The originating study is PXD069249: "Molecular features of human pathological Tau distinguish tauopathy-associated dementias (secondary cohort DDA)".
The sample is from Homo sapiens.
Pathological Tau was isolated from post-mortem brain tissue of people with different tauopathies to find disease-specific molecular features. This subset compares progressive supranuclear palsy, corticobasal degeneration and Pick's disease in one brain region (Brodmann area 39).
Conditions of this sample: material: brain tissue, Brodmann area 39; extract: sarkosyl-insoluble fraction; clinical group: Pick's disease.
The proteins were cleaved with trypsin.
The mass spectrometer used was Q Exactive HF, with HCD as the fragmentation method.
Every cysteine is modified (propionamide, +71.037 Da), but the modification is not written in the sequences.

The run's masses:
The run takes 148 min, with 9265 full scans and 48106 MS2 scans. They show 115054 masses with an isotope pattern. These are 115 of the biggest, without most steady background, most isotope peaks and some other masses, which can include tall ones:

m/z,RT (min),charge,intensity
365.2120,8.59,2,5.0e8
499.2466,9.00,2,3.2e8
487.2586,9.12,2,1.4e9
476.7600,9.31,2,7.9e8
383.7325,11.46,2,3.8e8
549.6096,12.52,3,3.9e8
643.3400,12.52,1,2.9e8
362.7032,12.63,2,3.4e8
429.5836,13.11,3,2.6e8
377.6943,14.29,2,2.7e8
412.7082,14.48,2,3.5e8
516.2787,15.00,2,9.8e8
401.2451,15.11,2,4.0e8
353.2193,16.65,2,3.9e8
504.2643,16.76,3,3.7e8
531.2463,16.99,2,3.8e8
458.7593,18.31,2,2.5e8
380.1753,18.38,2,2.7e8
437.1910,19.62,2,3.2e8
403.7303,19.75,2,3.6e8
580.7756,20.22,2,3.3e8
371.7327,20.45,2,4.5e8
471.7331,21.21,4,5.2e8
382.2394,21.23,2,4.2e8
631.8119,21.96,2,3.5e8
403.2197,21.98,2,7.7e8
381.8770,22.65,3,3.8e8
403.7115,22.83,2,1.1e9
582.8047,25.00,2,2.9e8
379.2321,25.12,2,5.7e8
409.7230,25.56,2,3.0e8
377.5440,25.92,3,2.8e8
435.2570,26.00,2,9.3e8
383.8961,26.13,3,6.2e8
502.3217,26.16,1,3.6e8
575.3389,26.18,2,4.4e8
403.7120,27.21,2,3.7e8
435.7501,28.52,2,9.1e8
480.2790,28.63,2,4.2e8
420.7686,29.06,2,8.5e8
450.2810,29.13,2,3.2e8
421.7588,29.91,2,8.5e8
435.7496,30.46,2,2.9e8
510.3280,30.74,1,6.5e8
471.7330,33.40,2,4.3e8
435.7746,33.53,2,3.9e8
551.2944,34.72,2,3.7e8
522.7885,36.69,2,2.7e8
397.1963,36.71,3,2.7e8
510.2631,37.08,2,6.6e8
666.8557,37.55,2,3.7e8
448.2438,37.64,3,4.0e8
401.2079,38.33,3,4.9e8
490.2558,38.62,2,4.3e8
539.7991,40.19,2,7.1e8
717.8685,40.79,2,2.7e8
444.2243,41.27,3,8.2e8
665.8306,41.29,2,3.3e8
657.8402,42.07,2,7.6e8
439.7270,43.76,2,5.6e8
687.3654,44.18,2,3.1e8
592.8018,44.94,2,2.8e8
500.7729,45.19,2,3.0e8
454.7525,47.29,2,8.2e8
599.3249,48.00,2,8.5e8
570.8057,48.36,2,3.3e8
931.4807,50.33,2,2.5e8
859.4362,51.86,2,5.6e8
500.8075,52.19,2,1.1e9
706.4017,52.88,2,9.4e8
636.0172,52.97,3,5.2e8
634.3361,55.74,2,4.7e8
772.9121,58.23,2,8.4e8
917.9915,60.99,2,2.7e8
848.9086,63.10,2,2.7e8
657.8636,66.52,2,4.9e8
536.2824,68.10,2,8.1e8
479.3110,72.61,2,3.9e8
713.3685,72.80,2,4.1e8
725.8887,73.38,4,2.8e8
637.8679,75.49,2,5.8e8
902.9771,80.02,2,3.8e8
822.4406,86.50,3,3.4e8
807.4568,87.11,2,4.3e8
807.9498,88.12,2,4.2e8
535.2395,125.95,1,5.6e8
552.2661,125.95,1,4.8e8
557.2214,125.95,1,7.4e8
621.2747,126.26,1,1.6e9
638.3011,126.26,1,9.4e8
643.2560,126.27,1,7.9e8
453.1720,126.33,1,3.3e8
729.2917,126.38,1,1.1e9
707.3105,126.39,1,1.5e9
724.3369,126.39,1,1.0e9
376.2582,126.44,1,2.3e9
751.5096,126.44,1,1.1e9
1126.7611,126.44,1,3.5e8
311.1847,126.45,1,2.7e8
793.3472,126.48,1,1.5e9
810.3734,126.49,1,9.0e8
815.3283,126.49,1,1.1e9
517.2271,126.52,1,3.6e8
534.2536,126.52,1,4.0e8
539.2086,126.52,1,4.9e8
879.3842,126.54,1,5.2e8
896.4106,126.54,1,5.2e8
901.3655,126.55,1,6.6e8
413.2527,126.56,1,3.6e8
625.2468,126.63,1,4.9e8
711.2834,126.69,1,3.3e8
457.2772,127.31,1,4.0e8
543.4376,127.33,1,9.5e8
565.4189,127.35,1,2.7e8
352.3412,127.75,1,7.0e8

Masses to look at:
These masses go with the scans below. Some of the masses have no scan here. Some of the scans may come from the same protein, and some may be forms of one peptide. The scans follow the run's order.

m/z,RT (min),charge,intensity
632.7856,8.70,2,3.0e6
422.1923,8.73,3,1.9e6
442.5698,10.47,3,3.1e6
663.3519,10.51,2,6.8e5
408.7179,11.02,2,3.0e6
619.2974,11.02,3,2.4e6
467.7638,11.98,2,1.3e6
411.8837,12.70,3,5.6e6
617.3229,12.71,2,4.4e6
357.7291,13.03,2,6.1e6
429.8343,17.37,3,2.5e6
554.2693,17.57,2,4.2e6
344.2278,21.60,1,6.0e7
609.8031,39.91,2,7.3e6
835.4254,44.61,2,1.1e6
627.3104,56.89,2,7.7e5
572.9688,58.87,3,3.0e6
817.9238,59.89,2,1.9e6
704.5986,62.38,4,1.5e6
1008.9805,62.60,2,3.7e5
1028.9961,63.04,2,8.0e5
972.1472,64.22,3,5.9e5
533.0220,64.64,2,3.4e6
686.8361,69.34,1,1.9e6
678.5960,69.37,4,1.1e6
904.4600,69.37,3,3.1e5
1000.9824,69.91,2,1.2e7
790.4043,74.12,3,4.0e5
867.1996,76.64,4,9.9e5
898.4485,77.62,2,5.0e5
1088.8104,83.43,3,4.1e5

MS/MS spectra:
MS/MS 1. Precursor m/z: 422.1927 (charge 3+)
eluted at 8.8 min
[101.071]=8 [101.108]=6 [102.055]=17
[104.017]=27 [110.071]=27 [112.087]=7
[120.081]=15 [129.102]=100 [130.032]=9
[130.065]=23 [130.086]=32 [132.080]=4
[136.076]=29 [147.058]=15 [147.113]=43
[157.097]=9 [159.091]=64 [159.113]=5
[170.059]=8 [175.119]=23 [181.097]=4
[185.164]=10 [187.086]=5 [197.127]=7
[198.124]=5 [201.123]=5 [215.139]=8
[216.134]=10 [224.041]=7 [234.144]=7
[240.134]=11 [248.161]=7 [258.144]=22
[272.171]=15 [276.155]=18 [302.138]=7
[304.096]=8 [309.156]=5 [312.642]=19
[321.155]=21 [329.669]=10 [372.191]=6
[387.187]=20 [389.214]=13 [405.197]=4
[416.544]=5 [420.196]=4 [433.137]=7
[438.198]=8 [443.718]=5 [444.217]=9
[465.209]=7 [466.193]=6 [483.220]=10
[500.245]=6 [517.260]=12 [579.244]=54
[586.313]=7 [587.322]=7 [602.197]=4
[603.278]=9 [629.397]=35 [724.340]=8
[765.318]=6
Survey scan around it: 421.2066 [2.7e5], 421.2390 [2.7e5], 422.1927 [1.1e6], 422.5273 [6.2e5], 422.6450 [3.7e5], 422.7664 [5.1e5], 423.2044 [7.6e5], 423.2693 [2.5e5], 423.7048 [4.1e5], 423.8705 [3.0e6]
Leading candidate: KENQWCEEK
Probability correct: 99%
Protein: S-phase kinase-associated protein 1 (SKP1, P63208)
Annotation: y1 147.113, y2 276.155, y3 405.197, y4 579.244, y5 765.318, b2 258.144, b3 372.191, b4 500.245, y1-H2O 129.102, y1-NH3 130.086, y3-H2O 387.187, b2-H2O 240.134, b4-NH3 483.220, a1 101.108, int(CEE) 433.137, immonium Q 101.071, immonium E 102.055, immonium W 159.091

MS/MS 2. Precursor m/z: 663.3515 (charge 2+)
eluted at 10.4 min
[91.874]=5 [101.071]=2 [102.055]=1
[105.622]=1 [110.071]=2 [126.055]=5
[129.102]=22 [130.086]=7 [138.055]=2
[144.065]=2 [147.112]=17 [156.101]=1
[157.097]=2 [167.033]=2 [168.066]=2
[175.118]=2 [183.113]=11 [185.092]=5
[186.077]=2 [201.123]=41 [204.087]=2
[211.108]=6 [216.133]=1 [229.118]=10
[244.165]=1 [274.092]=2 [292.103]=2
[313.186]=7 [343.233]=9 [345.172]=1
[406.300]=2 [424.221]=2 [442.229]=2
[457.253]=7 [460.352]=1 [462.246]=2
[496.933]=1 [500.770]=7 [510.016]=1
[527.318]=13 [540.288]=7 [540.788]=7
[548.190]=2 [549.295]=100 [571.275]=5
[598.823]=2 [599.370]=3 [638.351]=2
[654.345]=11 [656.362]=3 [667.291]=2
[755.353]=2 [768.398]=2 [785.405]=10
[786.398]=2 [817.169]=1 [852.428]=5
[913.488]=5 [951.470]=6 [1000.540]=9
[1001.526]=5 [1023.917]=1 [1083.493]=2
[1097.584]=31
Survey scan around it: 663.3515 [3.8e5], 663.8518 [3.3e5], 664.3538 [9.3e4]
Leading candidate: EVPSKEEPSPVK
Probability correct: 99%
Protein: Microtubule-associated protein 1B (MAP1B, P46821)
Annotation: y1 147.112, y3 343.233, y5 527.318, y6 656.362, y7 785.405, y8 913.488, y8²⁺ 457.253, y9 1000.540, y9²⁺ 500.770, y10 1097.584, y10²⁺ 549.295, y11²⁺ 598.823, b2 229.118, y1-H2O 129.102, y1-NH3 130.086, y6-H2O 638.351, y10-H2O²⁺ 540.288, y10-NH3²⁺ 540.788, b2-H2O 211.108, a1 102.055, a2 201.123, precursor-H2O²⁺ 654.345, int(PS-CO) 157.097, int(PS) 185.092, int(SK) 216.133, int(PSK) 313.186, int(PSKE) 442.229, int(PSKEE) 571.275

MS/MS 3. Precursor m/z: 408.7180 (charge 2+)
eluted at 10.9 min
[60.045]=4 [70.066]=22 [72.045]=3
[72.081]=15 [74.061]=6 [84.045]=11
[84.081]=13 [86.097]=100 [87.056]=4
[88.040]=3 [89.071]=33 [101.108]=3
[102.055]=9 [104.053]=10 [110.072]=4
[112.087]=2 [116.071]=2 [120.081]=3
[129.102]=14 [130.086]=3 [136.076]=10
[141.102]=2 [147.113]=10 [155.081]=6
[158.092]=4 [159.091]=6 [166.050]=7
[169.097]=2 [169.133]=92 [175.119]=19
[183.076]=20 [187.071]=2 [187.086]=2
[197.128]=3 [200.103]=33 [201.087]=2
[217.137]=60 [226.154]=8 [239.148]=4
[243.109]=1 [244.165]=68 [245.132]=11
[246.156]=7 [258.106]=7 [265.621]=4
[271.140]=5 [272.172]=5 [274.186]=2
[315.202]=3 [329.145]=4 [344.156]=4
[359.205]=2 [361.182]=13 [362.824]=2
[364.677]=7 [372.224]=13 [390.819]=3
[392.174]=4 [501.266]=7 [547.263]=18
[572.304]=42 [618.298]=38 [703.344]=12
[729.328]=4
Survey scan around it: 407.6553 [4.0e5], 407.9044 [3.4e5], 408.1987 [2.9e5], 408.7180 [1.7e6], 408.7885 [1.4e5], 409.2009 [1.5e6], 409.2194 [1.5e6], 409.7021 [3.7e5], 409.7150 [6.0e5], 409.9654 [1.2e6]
Leading candidate: LMAEGAPK
Probability correct: 99%
Protein: Neural cell adhesion molecule L1 (L1CAM, P32004)
Annotation: y1 147.113, y2 244.165, y3 315.202, y4 372.224, y5 501.266, y6 572.304, y7 703.344, b2 245.132, y1-H2O 129.102, y1-NH3 130.086, y2-H2O 226.154, a2 217.137, int(AP-CO) 141.102, int(AP) 169.097, int(AE-H2O) 183.076, int(EG) 187.071, int(AE) 201.087, int(AEG) 258.106, int(AEGA) 329.145, immonium P 70.066, immonium E-H2O 84.045, immonium K-NH3 84.081, immonium L/I 86.097, immonium K 101.108, immonium E 102.055, immonium M 104.053
Looks chimeric with: AQAWGER [z=2] - y1 175.119, b2 200.103, b3 271.140, y3 361.182, y4 547.263, y5 618.298

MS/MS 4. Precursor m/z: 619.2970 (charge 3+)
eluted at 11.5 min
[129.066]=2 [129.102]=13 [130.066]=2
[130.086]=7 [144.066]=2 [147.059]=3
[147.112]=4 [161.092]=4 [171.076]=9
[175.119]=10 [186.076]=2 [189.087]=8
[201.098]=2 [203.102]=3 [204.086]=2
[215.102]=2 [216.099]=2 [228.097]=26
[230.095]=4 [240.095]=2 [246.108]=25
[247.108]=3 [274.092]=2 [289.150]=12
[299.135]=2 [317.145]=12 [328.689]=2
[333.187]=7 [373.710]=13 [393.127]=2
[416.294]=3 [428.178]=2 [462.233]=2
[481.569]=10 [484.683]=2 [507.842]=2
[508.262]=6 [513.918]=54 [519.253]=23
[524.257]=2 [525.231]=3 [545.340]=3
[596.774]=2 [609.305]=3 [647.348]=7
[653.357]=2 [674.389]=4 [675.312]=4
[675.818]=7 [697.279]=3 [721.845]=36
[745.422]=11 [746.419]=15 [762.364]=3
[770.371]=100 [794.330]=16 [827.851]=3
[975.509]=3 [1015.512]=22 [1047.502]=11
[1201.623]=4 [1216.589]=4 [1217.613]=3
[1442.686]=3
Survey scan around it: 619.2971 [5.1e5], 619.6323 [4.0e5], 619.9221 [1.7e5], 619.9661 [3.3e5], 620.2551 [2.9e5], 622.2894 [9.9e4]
Leading candidate: TSGAPPESNPGDVKGEGTR
Probability correct: 99%
Protein: Neurofascin (NFASC, O94856)
Annotation: y1 175.119, y3 333.187, y4 462.233, y5 519.253, y6 647.348, y7 746.419, y7²⁺ 373.710, y10 1015.512, y10²⁺ 508.262, y12 1216.589, y14 1442.686, y14²⁺ 721.845, y15²⁺ 770.371, b2 189.087, b3 246.108, b4 317.145, b2-H2O 171.076, b3-H2O 228.097, b4-H2O 299.135, a2 161.092, a4 289.150, int(GA) 129.066, int(DV) 215.102, int(SGA) 216.099, int(PESN) 428.178, int(PPESN) 525.231

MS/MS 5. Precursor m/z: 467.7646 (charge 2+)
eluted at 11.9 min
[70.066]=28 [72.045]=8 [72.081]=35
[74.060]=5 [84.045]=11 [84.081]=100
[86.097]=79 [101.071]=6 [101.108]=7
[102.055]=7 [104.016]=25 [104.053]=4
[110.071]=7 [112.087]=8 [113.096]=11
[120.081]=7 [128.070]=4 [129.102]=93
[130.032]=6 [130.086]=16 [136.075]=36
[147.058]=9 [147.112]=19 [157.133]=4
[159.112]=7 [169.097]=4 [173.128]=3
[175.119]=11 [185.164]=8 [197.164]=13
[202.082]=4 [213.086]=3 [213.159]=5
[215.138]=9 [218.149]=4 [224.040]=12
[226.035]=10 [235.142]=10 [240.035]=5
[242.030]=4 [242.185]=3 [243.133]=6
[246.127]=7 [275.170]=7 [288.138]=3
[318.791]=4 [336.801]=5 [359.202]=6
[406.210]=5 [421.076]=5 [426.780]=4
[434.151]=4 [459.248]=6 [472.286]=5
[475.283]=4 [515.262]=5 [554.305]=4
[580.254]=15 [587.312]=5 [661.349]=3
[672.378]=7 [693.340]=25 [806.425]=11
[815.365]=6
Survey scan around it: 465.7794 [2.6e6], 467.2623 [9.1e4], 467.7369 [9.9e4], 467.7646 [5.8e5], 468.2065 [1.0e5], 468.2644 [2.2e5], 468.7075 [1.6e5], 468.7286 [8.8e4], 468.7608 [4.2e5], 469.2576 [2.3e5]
Leading candidate: KIICMGAK
Probability correct: 99%
Protein: Gamma-glutamylcyclotransferase (GGCT, O75223)
Annotation: y1 147.112, y2 218.149, y3 275.170, y4 406.210, y5 580.254, y6 693.340, y7 806.425, b2 242.185, y1-H2O 129.102, y1-NH3 130.086, a1 101.108, precursor-NH3²⁺ 459.248, int(CMGA) 434.151, immonium K-NH3 84.081, immonium L/I 86.097, immonium M 104.053

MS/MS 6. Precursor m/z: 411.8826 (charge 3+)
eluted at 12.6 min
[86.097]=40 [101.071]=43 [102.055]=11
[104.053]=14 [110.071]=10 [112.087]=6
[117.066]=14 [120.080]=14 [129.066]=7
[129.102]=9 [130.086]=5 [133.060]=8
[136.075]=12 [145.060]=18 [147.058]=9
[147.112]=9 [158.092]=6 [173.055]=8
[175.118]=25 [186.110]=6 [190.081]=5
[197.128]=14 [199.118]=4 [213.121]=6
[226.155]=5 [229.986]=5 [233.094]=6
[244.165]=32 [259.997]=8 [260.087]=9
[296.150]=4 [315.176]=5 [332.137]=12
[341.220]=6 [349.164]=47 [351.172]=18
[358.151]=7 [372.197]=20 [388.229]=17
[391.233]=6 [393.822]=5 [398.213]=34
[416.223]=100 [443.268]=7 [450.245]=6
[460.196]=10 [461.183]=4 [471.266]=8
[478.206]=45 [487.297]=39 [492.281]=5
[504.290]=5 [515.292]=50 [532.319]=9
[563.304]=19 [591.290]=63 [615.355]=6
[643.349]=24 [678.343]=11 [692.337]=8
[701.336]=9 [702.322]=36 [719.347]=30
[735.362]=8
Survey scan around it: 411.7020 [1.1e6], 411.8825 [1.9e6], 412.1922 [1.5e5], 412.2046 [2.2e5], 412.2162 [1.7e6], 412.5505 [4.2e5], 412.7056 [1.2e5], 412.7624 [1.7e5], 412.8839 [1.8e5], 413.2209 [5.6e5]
Leading candidate: RGTTVQLECR
Probability correct: 99%
Protein: Neurofascin (NFASC, O94856)
Annotation: y1 175.118, y2 349.164, y3 478.206, y4 591.290, y4²⁺ 296.150, y5 719.347, b3 315.176, b3²⁺ 158.092, b4 416.223, b5 515.292, b6 643.349, y2-NH3 332.137, y3-H2O 460.196, y3-NH3 461.183, y5-H2O 701.336, y5-NH3 702.322, y5-H2O²⁺ 351.172, b4-H2O 398.213, a4 388.229, a5 487.297, a6 615.355, immonium L/I 86.097, immonium Q 101.071, immonium E 102.055, immonium R-NH3 112.087
Looks chimeric with: SGDATFPK [z=2] - b2 145.060, y1 147.112, y2 244.165, b3 260.087, y3 391.233, y4 492.281, y6 678.343, y7 735.362

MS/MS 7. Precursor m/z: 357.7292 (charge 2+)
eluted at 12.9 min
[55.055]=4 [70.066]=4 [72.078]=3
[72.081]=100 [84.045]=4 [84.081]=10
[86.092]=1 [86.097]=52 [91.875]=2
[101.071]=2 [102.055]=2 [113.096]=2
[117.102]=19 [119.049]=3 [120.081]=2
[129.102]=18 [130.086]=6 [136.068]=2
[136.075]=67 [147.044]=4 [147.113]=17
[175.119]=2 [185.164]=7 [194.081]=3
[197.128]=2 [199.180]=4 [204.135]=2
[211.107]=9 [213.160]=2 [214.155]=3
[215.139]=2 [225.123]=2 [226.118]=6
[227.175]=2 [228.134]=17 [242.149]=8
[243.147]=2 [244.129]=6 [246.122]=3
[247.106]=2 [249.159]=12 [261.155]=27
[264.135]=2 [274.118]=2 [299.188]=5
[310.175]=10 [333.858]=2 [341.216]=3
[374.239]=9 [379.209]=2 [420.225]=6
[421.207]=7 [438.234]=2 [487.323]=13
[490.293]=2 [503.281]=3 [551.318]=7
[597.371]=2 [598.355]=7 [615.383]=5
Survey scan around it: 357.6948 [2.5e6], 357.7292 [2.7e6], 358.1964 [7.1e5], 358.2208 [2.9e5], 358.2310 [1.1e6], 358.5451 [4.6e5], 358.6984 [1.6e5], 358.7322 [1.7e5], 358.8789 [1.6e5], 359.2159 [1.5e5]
Leading candidate: AGVLVQK
Probability correct: 25%
Lower-ranked matches: VLVAANK 5%
Protein: Helicase ARIP4 (RAD54L2, Q9Y4B4), if the peptide is right
Annotation, assuming the first: y1 147.113, y3 374.239, y4 487.323, b3 228.134, b4 341.216, y1-H2O 129.102, y1-NH3 130.086, b6-NH3 551.318, a2 101.071, int(VL-CO) 185.164, int(VL) 213.160, immonium V 72.081, immonium Q-NH3 84.045, immonium K-NH3 84.081, immonium L/I 86.097

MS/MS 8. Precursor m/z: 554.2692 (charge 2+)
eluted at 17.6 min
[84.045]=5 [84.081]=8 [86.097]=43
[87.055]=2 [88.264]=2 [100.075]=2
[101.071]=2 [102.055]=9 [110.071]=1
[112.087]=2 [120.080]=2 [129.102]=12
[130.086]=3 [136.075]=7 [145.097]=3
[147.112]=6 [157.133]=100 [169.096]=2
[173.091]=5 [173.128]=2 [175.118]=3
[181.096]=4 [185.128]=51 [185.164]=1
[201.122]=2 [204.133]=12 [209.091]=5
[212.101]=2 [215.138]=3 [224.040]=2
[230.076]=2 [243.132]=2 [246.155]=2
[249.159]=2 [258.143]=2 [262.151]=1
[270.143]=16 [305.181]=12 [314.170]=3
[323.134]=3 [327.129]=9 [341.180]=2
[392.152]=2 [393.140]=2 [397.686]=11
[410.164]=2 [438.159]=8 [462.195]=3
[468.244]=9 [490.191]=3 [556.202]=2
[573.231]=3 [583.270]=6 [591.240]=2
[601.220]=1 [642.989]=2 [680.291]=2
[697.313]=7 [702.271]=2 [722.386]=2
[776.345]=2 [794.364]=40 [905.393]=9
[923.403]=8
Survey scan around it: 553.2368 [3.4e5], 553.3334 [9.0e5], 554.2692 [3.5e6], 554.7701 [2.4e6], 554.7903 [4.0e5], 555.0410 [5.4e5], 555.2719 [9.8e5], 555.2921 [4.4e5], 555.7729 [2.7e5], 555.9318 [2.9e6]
Leading candidate: AIEPNDYTGK
Probability correct: 99%
Protein: Gamma-glutamylcyclotransferase (GGCT, O75223)
Annotation: y1 147.112, y2 204.133, y3 305.181, y4 468.244, y5 583.270, y6 697.313, y7 794.364, y7²⁺ 397.686, y8 923.403, b2 185.128, b3 314.170, y1-H2O 129.102, y1-NH3 130.086, y6-NH3 680.291, y8-H2O 905.393, a2 157.133, int(PN) 212.101, int(IE-CO) 215.138, int(ND) 230.076, int(IE) 243.132, int(PND) 327.129, int(NDY) 393.140, int(PNDY) 490.191, int(PNDYT) 591.240, immonium E-H2O 84.045, immonium K-NH3 84.081, immonium L/I 86.097, immonium N 87.055, immonium E 102.055, immonium Y 136.075

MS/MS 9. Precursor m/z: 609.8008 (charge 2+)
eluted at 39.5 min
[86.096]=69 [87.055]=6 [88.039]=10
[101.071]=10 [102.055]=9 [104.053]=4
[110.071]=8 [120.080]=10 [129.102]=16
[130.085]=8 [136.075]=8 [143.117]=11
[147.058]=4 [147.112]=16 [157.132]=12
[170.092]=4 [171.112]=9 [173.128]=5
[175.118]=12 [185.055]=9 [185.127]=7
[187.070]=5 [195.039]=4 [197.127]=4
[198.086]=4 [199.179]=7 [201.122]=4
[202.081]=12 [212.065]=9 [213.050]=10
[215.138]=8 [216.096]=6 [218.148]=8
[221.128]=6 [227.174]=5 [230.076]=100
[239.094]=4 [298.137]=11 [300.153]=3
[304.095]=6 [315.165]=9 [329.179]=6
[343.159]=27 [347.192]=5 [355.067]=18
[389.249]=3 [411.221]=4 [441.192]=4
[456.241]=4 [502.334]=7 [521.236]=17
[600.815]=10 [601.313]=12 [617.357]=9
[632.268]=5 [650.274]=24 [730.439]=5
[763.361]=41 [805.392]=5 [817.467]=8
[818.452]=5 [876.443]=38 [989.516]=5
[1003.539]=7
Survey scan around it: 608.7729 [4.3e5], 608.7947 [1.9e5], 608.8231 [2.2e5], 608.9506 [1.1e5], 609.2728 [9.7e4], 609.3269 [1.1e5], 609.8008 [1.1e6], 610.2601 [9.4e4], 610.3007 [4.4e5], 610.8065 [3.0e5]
Leading candidate: DNILIECEAK
Probability correct: 90%
Protein: Neurofascin (NFASC, O94856)
Annotation: y1 147.112, y2 218.148, y3 347.192, y4 521.236, y5 650.274, y6 763.361, y7 876.443, b2 230.076, b3 343.159, b4 456.241, y1-H2O 129.102, y1-NH3 130.085, y2-NH3 201.122, y3-H2O 329.179, y5-H2O 632.268, b2-H2O 212.065, b2-NH3 213.050, a1 88.039, a2 202.081, a3 315.165, int(IL-CO) 199.179, int(IL) 227.174, int(EC) 304.095, immonium L/I 86.096, immonium N 87.055, immonium E 102.055

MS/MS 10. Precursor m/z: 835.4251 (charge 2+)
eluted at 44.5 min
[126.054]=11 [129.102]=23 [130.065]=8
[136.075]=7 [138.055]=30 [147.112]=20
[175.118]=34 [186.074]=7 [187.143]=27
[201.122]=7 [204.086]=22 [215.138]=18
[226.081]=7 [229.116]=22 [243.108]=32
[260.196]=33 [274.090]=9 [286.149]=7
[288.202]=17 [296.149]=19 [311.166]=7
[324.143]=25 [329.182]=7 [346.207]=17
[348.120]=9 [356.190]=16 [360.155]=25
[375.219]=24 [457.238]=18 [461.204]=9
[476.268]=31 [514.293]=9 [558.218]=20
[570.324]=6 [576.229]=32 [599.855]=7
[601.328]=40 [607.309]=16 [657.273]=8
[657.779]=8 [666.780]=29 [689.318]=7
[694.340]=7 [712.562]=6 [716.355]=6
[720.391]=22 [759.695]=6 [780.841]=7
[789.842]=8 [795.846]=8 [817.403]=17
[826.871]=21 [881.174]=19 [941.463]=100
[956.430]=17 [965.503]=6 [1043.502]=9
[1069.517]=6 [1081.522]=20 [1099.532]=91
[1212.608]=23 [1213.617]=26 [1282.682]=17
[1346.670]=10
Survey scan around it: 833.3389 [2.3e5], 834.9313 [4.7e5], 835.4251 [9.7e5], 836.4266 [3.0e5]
Leading candidate: TLNQLGTPQDSPELR isolated at M+1
Probability correct: 85%
Protein: Syntaxin-7 (STX7, O15400)
Annotation: y1 175.118, y2 288.202, y4 514.293, y5 601.328, y6 716.355, y8 941.463, y10 1099.532, y11 1212.608, b2 215.138, b3 329.182, b4 457.238, b5 570.324, y10-H2O 1081.522, b3-H2O 311.166, a2 187.143, int(LNQ) 356.190, y11 iso1 1213.617

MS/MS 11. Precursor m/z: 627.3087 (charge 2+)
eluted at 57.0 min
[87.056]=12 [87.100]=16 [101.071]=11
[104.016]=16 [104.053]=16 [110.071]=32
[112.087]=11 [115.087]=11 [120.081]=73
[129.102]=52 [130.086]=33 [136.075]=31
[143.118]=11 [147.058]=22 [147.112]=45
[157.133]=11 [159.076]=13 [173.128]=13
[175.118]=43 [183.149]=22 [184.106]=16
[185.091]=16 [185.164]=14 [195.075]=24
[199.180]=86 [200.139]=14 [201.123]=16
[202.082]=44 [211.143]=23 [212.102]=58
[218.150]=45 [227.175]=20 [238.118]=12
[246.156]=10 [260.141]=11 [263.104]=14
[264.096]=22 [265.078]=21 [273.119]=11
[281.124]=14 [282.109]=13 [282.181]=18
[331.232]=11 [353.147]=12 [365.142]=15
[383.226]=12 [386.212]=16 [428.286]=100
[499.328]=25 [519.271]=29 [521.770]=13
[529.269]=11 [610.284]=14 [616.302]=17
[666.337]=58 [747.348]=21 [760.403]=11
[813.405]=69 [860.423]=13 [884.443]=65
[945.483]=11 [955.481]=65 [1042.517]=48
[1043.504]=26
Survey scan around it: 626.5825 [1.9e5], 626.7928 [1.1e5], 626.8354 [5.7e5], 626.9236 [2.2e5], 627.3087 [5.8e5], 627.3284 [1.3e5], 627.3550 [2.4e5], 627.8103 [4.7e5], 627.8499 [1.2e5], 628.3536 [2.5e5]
Leading candidate: NPSAAFFCVAR
Probability correct: 99%
Protein: Gamma-glutamylcyclotransferase (GGCT, O75223)
Annotation: y1 175.118, y2 246.156, y4 519.271, y5 666.337, y6 813.405, y7 884.443, y8 955.481, y9 1042.517, b2 212.102, b2-NH3 195.075, b3-H2O 281.124, b3-NH3 282.109, b4-NH3 353.147, a1 87.056, a2 184.106, immonium R-NH3 112.087, immonium F 120.081

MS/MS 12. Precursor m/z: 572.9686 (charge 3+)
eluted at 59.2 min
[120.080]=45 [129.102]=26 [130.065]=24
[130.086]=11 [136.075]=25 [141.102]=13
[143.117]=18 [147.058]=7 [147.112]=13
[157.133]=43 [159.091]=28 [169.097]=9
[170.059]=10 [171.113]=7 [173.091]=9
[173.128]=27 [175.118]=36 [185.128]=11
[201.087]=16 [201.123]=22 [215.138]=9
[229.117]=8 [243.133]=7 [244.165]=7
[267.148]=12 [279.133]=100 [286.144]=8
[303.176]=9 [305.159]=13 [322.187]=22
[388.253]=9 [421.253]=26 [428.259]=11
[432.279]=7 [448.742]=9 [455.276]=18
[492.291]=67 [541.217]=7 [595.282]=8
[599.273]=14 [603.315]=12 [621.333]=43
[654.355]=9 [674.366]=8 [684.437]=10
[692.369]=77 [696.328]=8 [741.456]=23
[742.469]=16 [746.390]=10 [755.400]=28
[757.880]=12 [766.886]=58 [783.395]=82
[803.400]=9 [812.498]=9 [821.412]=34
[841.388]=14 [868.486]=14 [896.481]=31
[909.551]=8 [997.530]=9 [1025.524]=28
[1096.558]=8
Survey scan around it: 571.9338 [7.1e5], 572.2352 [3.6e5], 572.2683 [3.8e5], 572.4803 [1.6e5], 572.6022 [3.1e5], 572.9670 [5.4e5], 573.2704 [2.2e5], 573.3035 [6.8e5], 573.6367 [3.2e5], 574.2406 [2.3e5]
Leading candidate: no confident match

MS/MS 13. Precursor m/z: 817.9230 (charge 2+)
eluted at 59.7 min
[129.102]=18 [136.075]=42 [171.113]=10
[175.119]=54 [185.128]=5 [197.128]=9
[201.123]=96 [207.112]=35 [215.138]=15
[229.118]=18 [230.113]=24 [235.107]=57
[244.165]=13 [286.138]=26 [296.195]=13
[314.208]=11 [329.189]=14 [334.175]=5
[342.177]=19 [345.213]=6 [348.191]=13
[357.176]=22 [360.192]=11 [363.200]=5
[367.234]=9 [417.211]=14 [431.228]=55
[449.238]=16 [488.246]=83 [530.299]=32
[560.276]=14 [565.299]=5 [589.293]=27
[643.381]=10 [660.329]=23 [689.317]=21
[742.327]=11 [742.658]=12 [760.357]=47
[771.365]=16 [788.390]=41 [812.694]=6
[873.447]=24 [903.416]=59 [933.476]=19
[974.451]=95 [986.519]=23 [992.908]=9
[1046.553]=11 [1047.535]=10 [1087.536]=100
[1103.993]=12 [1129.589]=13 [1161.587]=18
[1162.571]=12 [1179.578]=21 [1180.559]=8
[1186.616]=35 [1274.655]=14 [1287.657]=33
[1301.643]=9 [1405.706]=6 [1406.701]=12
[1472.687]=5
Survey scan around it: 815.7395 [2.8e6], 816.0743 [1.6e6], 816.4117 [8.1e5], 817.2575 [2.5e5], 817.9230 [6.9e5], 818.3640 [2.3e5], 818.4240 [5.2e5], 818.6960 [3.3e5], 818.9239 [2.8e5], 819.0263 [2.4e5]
Leading candidate: AYLTVLADQATPTN(+0.98)R
Probability correct: 98%
Protein: Neurofascin (NFASC, O94856)
Annotation: y1 175.119, y4 488.246, y5 589.293, y6 660.329, y7 788.390, y8 903.416, y9 974.451, y10 1087.536, y12 1287.657, b2 235.107, b3 348.191, b4 449.238, b10 1046.553, y7-NH3 771.365, b4-H2O 431.228, b5-H2O 530.299, b6-H2O 643.381, b11-H2O 1129.589, a2 207.112, int(LA) 185.128, int(LT-H2O) 197.128, int(TV) 201.123, int(LT) 215.138, int(LTV-H2O) 296.195, int(LTV) 314.208, immonium Y 136.075

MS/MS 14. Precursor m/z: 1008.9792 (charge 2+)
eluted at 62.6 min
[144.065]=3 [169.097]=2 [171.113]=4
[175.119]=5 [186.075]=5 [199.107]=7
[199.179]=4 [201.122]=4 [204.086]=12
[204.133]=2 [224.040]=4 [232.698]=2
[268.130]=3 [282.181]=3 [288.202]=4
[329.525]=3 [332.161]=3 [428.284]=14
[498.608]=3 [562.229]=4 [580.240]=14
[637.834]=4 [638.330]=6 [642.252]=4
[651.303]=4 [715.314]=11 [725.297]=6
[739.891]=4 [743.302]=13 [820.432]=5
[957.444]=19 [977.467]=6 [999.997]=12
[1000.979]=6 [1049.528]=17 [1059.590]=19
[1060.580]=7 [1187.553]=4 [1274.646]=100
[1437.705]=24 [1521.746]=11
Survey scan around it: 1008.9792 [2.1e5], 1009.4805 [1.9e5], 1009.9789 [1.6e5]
Leading candidate: TPSFM(+15.99)YPQGTASSQMVLR
Probability correct: 90%
Protein: Neurofascin (NFASC, O94856)
Annotation: y1 175.119, y2 288.202, y7 820.432, y10 1049.528, y12 1274.646, y12²⁺ 637.834, y13 1437.705, b2 199.107, b5 580.240, b6 743.302, b3-H2O 268.130, b5-H2O 562.229, b6-H2O 725.297, a2 171.113, a6 715.314, int(PSF) 332.161, int(PSFM(+15.99)Y) 642.252, y12²⁺ iso1 638.330

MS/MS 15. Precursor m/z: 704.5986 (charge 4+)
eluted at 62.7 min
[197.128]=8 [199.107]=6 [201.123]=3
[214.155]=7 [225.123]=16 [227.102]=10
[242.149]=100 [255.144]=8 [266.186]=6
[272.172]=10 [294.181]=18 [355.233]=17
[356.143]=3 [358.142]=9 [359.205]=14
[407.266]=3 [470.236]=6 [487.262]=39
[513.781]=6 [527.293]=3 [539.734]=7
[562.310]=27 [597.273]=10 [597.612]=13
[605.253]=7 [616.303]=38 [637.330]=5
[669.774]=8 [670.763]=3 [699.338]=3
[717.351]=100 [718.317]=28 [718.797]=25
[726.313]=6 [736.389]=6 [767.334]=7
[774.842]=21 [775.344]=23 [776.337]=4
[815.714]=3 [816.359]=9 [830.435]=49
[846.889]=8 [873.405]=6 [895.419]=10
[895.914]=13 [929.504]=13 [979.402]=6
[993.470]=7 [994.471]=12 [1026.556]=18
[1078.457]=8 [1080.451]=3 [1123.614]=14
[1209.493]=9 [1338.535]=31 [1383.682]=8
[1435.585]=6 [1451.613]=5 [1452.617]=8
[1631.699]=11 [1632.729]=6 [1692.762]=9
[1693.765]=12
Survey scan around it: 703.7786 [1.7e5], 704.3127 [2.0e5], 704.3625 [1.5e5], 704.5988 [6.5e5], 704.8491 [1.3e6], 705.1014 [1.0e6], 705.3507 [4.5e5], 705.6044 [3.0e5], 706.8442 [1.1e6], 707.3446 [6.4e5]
Leading candidate: IQIPEEYEGHHVMEPPVITEQSPR
Probability correct: 99%
Protein: Neural cell adhesion molecule L1 (L1CAM, P32004)
Annotation: y2 272.172, y3 359.205, y4 487.262, y5 616.303, y6 717.351, y7 830.435, y8 929.504, y9 1026.556, y9²⁺ 513.781, y10 1123.614, y10²⁺ 562.310, y12 1383.682, b2 242.149, b3 355.233, b14 1692.762, b14²⁺ 846.889, b15²⁺ 895.419, b15³⁺ 597.273, b17²⁺ 993.470, y2-NH3 255.144, y4-NH3 470.236, y6-H2O 699.338, b2-NH3 225.123, a2 214.155, int(PV) 197.128, int(PE-CO) 199.107, int(PE) 227.102, int(PPV) 294.181, int(PEE) 356.143, int(MEP) 358.142, int(PPVI) 407.266, b15³⁺ iso1 597.612, b15²⁺ iso1 895.914, b14 iso1 1693.765

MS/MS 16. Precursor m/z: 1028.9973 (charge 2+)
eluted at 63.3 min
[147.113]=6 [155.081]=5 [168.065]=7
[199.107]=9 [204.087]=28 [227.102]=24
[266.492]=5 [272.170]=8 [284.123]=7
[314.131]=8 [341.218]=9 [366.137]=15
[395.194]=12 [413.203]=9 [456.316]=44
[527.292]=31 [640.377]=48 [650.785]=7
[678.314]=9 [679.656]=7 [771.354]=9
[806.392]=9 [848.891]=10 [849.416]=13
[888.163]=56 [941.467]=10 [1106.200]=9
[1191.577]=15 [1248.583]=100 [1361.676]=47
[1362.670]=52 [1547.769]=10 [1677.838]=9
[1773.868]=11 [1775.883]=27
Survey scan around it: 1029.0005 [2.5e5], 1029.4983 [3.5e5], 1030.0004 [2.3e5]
Leading candidate: GPEPESVIGYSGEDLPSAPR
Probability correct: 99%
Protein: a variant or close relative of Neurofascin (NFASC, O94856)
Annotation: y2 272.170, y5 527.292, y6 640.377, y9 941.467, y11 1191.577, y12 1248.583, y13 1361.676, y15 1547.769, y17 1773.868, b2 155.081, b3 284.123, b7-H2O 678.314, int(PE-CO) 199.107, int(PE) 227.102, int(PESV) 413.203, y13 iso1 1362.670

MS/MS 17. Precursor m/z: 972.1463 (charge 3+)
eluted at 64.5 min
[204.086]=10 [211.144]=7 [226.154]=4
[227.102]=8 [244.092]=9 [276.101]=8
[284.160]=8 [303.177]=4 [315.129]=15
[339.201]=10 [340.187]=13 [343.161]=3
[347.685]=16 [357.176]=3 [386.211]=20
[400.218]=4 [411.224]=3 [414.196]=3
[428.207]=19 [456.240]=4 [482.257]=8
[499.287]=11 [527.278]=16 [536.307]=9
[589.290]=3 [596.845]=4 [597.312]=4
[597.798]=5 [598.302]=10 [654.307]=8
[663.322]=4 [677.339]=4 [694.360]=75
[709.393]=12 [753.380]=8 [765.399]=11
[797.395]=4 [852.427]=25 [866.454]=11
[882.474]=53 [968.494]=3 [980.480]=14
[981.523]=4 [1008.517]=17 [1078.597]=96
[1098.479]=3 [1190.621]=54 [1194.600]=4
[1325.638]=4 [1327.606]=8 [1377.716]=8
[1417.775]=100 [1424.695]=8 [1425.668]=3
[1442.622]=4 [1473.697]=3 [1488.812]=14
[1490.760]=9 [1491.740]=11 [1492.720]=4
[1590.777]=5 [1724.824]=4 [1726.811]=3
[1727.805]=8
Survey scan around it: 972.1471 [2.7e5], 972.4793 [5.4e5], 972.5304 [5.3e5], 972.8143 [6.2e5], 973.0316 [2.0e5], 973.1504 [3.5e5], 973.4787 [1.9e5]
Leading candidate: AN(+0.98)GNPKPTVQWMVNGEPLQSAPPNPNR
Probability correct: 85%
Protein: Neurofascin (NFASC, O94856)
Annotation: y3 386.211, y5 597.312, y6 694.360, y6²⁺ 347.685, y7 765.399, y8 852.427, y9 980.480, y11 1190.621, y14 1490.760, b3 244.092, b10 1008.517, b11 1194.600, b11²⁺ 597.798, b12 1325.638, b12²⁺ 663.322, b13 1424.695, b16 1724.824, y6-NH3 677.339, y14-NH3 1473.697, b11-NH3²⁺ 589.290, b12-H2O²⁺ 654.307, int(PLQ) 339.201, int(EPL) 340.187, int(LQSA) 400.218

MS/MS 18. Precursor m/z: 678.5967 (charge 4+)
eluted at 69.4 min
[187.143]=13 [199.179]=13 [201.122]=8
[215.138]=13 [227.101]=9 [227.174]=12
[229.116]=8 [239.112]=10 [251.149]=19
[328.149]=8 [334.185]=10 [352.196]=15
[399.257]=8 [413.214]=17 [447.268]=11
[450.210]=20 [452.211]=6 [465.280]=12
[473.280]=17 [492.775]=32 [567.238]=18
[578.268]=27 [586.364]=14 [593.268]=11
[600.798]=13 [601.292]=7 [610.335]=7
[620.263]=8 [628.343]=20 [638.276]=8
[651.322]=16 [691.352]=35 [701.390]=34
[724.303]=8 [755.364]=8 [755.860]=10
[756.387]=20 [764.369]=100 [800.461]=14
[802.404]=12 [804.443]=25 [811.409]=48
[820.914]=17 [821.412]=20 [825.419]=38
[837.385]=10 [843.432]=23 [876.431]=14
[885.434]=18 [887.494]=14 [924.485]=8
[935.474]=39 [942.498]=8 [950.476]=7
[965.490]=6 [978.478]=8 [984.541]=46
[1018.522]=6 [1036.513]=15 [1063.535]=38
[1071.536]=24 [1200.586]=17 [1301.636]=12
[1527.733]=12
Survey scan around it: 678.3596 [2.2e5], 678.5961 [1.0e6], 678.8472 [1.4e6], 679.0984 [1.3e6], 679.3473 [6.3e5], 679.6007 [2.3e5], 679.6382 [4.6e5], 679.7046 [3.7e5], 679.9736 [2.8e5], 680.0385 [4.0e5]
Leading candidate: LHTIYQSVELPETHQMLLQTCR
Probability correct: 99%
Protein: Short-chain specific acyl-CoA dehydrogenase, mitochondrial (ACADS, P16219)
Annotation: y3 450.210, y4 578.268, y5 691.352, y6 804.443, y7 935.474, y8 1063.535, y9 1200.586, y9²⁺ 600.798, y10 1301.636, y10²⁺ 651.322, y12 1527.733, y12²⁺ 764.369, y13²⁺ 820.914, y14²⁺ 885.434, y16²⁺ 978.478, b2 251.149, b3 352.196, b4 465.280, b5 628.343, b7 843.432, b8 942.498, b9 1071.536, b13²⁺ 756.387, y12-H2O²⁺ 755.364, y12-NH3²⁺ 755.860, y14-H2O²⁺ 876.431, b3-H2O 334.185, b4-H2O 447.268, b5-H2O 610.335, b7-H2O 825.419, b7-H2O²⁺ 413.214, b8-H2O 924.485, int(TI-CO) 187.143, int(LL-CO) 199.179, int(VE-CO) 201.122, int(TI) 215.138, int(PE) 227.101, int(LL) 227.174, int(VE) 229.116, int(HT) 239.112, int(PET) 328.149, int(PETHQ) 593.268, int(PETHQM) 724.303, y13²⁺ iso1 821.412

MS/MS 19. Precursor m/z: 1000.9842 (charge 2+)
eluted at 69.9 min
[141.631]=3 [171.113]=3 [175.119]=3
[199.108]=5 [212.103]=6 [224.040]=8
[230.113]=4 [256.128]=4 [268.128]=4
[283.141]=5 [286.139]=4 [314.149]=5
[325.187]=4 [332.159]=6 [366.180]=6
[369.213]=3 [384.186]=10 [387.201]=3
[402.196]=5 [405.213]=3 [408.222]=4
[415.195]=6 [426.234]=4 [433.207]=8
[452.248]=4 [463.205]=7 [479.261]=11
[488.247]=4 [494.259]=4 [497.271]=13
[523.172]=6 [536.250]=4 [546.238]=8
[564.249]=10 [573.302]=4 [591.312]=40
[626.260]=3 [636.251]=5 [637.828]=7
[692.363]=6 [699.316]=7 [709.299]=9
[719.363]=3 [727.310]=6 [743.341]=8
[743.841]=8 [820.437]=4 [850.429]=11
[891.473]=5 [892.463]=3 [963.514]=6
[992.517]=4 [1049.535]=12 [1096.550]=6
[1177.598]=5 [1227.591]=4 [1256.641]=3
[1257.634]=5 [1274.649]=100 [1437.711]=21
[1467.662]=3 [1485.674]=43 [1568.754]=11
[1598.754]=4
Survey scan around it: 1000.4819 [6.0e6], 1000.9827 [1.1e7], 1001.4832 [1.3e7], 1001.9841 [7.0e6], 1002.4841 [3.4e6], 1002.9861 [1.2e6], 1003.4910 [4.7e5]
Relative to scan 14, the neutral mass is about 15.99 Da lighter. Recurring here: that scan's b2, y1, y7, y10, y12, y12²⁺ and y13. Moved by the same mass: scan 14's b5 to 564.249, b6 to 727.310.
Leading candidate: TPSFMYPQGTASSQMVLR
Probability correct: 99%
Protein: Neurofascin (NFASC, O94856)
Annotation: y1 175.119, y7 820.437, y8 891.473, y9 992.517, y10 1049.535, y11 1177.598, y12 1274.649, y12²⁺ 637.828, y13 1437.711, y13²⁺ 719.363, y14 1568.754, b2 199.108, b3 286.139, b4 433.207, b5 564.249, b6 727.310, y9-NH3²⁺ 488.247, y12-H2O 1256.641, y12-NH3 1257.634, b3-H2O 268.128, b4-H2O 415.195, b5-H2O 546.238, b6-H2O 709.299, a2 171.113, a4 405.213, a5 536.250, a6 699.316, int(GTA-H2O) 212.103, int(GTA) 230.113, int(PQG) 283.141, int(PSF-H2O) 314.149, int(PSF) 332.159, int(PQGT) 384.186, int(PSFMY) 626.260

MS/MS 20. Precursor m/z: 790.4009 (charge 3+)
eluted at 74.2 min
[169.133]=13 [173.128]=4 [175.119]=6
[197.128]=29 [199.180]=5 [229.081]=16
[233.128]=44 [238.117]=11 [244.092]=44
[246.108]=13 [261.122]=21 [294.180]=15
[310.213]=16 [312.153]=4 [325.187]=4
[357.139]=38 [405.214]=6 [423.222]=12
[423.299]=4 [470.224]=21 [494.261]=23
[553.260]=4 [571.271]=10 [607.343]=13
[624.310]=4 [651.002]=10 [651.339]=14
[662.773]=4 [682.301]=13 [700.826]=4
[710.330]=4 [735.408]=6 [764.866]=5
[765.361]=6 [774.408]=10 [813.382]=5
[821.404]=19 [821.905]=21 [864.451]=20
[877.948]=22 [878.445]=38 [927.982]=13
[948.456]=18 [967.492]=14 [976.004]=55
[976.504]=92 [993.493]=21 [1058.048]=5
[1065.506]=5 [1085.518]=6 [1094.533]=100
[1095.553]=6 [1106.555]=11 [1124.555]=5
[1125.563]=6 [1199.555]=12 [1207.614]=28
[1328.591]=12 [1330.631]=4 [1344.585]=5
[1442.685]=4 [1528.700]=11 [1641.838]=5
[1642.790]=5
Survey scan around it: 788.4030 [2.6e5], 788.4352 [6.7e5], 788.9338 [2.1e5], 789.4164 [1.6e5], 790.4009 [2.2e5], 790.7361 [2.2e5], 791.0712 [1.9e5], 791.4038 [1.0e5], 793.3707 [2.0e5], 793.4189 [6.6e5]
Leading candidate: ASPYPVILSLENHCTLEQQR
Probability correct: 99%
Protein: 1-phosphatidylinositol 4,5-bisphosphate phosphodiesterase delta-1 (PLCD1, P51178)
Annotation: y1 175.119, y6 774.408, y7 948.456, y8 1085.518, y9 1199.555, y10 1328.591, y12 1528.700, y12²⁺ 764.866, y13²⁺ 821.404, y14²⁺ 877.948, y16²⁺ 976.004, y16-NH3²⁺ 967.492, b3-H2O 238.117, y12²⁺ iso1 765.361, y13²⁺ iso1 821.905, y14²⁺ iso1 878.445, y16²⁺ iso1 976.504

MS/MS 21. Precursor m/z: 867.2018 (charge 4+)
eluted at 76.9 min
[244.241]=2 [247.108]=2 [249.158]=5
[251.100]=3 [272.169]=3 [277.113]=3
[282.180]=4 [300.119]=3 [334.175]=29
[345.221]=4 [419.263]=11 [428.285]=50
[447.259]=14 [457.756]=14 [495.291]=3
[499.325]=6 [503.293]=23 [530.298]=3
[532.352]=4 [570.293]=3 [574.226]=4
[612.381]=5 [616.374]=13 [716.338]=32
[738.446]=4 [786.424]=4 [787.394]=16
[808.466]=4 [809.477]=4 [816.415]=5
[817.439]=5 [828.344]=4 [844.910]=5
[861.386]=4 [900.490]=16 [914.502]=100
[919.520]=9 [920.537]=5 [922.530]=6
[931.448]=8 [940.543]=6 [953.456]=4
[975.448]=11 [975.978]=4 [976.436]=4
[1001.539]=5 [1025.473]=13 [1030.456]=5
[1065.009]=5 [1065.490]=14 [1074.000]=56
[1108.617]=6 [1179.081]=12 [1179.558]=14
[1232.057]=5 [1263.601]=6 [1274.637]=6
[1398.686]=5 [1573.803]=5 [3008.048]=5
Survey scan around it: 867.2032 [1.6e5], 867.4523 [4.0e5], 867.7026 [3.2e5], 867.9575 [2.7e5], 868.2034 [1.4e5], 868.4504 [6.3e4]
Leading candidate: VTGIQLLNTPAPLPTSCNPSDMSHGYVTVKPR isolated at M+1
Probability correct: 90%
Protein: Bifunctional epoxide hydrolase 2 (EPHX2, P34913)
Annotation: y2 272.169, y8 919.520, y14 1573.803, y14²⁺ 787.394, y16²⁺ 931.448, y18²⁺ 1025.473, y19²⁺ 1074.000, y19³⁺ 716.338, y21²⁺ 1179.081, b6 612.381, b9 940.543, b11 1108.617, y19-H2O²⁺ 1065.009, y19-NH3²⁺ 1065.490, b9-H2O 922.530, int(APL) 282.180, int(PSD) 300.119, int(VTVK) 428.285, int(PTSCN) 574.226

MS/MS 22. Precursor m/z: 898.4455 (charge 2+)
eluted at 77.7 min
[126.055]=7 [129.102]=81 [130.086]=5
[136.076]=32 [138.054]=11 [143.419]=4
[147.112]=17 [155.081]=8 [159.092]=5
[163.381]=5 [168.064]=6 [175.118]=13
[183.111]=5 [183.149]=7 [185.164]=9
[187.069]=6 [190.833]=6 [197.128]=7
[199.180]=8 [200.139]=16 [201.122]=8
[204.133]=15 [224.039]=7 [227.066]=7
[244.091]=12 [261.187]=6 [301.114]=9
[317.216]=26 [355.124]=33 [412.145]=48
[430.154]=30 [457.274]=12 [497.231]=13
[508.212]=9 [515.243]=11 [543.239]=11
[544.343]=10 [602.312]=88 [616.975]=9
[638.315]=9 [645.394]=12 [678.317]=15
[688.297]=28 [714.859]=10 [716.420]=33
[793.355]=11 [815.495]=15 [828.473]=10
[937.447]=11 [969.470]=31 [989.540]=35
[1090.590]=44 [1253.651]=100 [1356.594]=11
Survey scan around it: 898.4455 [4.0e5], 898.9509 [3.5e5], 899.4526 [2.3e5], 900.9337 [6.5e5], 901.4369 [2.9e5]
Leading candidate: EDQGIYTCVATNILGK
Probability correct: 99%
Protein: Neurofascin (NFASC, O94856)
Annotation: y1 147.112, y2 204.133, y3 317.216, y5 544.343, y6 645.394, y8 815.495, y9 989.540, y10 1090.590, y11 1253.651, b4 430.154, b5 543.239, y1-H2O 129.102, y1-NH3 130.086, b2-H2O 227.066, b3-H2O 355.124, b4-H2O 412.145, b6-H2O 688.297, a5 515.243, int(DQ) 244.091, int(DQG) 301.114, immonium Y 136.076

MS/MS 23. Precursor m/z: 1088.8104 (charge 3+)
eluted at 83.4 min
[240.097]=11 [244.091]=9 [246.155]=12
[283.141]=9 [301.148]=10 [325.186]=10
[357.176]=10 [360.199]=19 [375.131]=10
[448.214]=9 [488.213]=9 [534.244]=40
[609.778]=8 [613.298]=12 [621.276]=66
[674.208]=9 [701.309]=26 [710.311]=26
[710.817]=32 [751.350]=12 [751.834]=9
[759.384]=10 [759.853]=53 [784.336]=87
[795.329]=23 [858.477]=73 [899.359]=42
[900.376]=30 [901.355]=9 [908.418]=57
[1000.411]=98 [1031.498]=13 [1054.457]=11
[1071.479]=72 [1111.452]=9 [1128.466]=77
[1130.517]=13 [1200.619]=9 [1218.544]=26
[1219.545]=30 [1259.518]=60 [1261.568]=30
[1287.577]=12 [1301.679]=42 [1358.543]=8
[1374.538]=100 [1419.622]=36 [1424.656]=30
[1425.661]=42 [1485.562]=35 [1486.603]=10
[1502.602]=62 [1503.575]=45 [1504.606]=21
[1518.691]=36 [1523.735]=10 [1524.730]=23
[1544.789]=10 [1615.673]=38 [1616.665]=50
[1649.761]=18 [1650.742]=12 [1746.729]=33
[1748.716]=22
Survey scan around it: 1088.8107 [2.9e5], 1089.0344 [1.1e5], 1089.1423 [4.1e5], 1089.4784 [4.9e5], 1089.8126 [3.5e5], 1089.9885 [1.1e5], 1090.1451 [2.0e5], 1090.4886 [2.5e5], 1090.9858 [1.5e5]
Leading candidate: VSQGHNGDLYFSNVMLQDMQTDYSCNAR
Probability correct: 99%
Protein: Neurofascin (NFASC, O94856)
Annotation: y2 246.155, y3 360.199, y4 534.244, y5 621.276, y6 784.336, y7 899.359, y8 1000.411, y9 1128.466, y10 1259.518, y11 1374.538, y12 1502.602, y13 1615.673, y14 1746.729, b8 795.329, b9 908.418, b10 1071.479, b11 1218.544, b11²⁺ 609.778, b13 1419.622, b13²⁺ 710.311, b14 1518.691, b14²⁺ 759.853, y9-NH3 1111.452, y12-NH3 1485.562, b10-NH3 1054.457, b12-H2O 1287.577, b13-H2O²⁺ 701.309, int(QD) 244.091, int(SNV-H2O) 283.141, int(SNV) 301.148, int(LQD) 357.176, int(QDM) 375.131, int(FSNV) 448.214, int(MLQD) 488.213, b13²⁺ iso1 710.817, b11 iso1 1219.545, y13 iso1 1616.665

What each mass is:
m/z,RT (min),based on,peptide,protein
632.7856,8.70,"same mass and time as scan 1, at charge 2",KENQWCEEK,SKP1
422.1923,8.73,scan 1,KENQWCEEK,SKP1
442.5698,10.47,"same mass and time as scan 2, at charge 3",EVPSKEEPSPVK,MAP1B
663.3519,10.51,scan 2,EVPSKEEPSPVK,MAP1B
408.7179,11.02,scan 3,LMAEGAPK,L1CAM
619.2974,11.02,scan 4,TSGAPPESNPGDVKGEGTR,NFASC
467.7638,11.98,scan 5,KIICMGAK,GGCT
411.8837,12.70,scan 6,RGTTVQLECR,NFASC
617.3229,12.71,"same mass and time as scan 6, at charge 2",RGTTVQLECR,NFASC
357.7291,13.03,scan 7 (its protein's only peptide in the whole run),AGVLVQK (only a guess),"RAD54L2, if the peptide is right (rests on one peptide)"
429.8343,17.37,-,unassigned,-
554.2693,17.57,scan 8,AIEPNDYTGK,GGCT
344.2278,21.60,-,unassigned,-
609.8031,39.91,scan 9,DNILIECEAK,NFASC
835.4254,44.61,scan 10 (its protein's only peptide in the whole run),TLNQLGTPQDSPELR isolated at M+1,STX7 (rests on one peptide)
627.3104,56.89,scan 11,NPSAAFFCVAR,GGCT
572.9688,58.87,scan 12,unassigned,-
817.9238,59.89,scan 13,AYLTVLADQATPTN(+0.98)R,NFASC
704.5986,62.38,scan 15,IQIPEEYEGHHVMEPPVITEQSPR,L1CAM
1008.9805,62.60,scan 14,TPSFM(+15.99)YPQGTASSQMVLR,NFASC
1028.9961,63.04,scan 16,GPEPESVIGYSGEDLPSAPR,a variant or close relative of NFASC
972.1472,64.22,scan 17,AN(+0.98)GNPKPTVQWMVNGEPLQSAPPNPNR,NFASC
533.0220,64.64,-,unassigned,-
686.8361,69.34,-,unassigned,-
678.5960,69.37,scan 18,LHTIYQSVELPETHQMLLQTCR,ACADS
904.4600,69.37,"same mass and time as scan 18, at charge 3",LHTIYQSVELPETHQMLLQTCR,ACADS
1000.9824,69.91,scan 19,TPSFMYPQGTASSQMVLR,NFASC
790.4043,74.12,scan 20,ASPYPVILSLENHCTLEQQR,PLCD1
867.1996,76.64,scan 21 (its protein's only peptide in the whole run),VTGIQLLNTPAPLPTSCNPSDMSHGYVTVKPR isolated at M+1,EPHX2 (rests on one peptide)
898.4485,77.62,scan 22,EDQGIYTCVATNILGK,NFASC
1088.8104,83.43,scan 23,VSQGHNGDLYFSNVMLQDMQTDYSCNAR,NFASC

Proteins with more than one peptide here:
- Scans 3 and 15: 2 peptides of Neural cell adhesion molecule L1 (L1CAM, P32004). These scans cover residues 20-43 and 130-137 of its 1257 residues.
- Scans 4, 6, 9, 13, 14, 16, 17, 19, 22 and 23: 9 peptides of Neurofascin (NFASC, O94856) or of its close relatives.
- Scans 5, 8 and 11: 3 peptides of Gamma-glutamylcyclotransferase (GGCT, O75223). These scans cover residues 35-45, 141-148 and 162-171 of its 188 residues.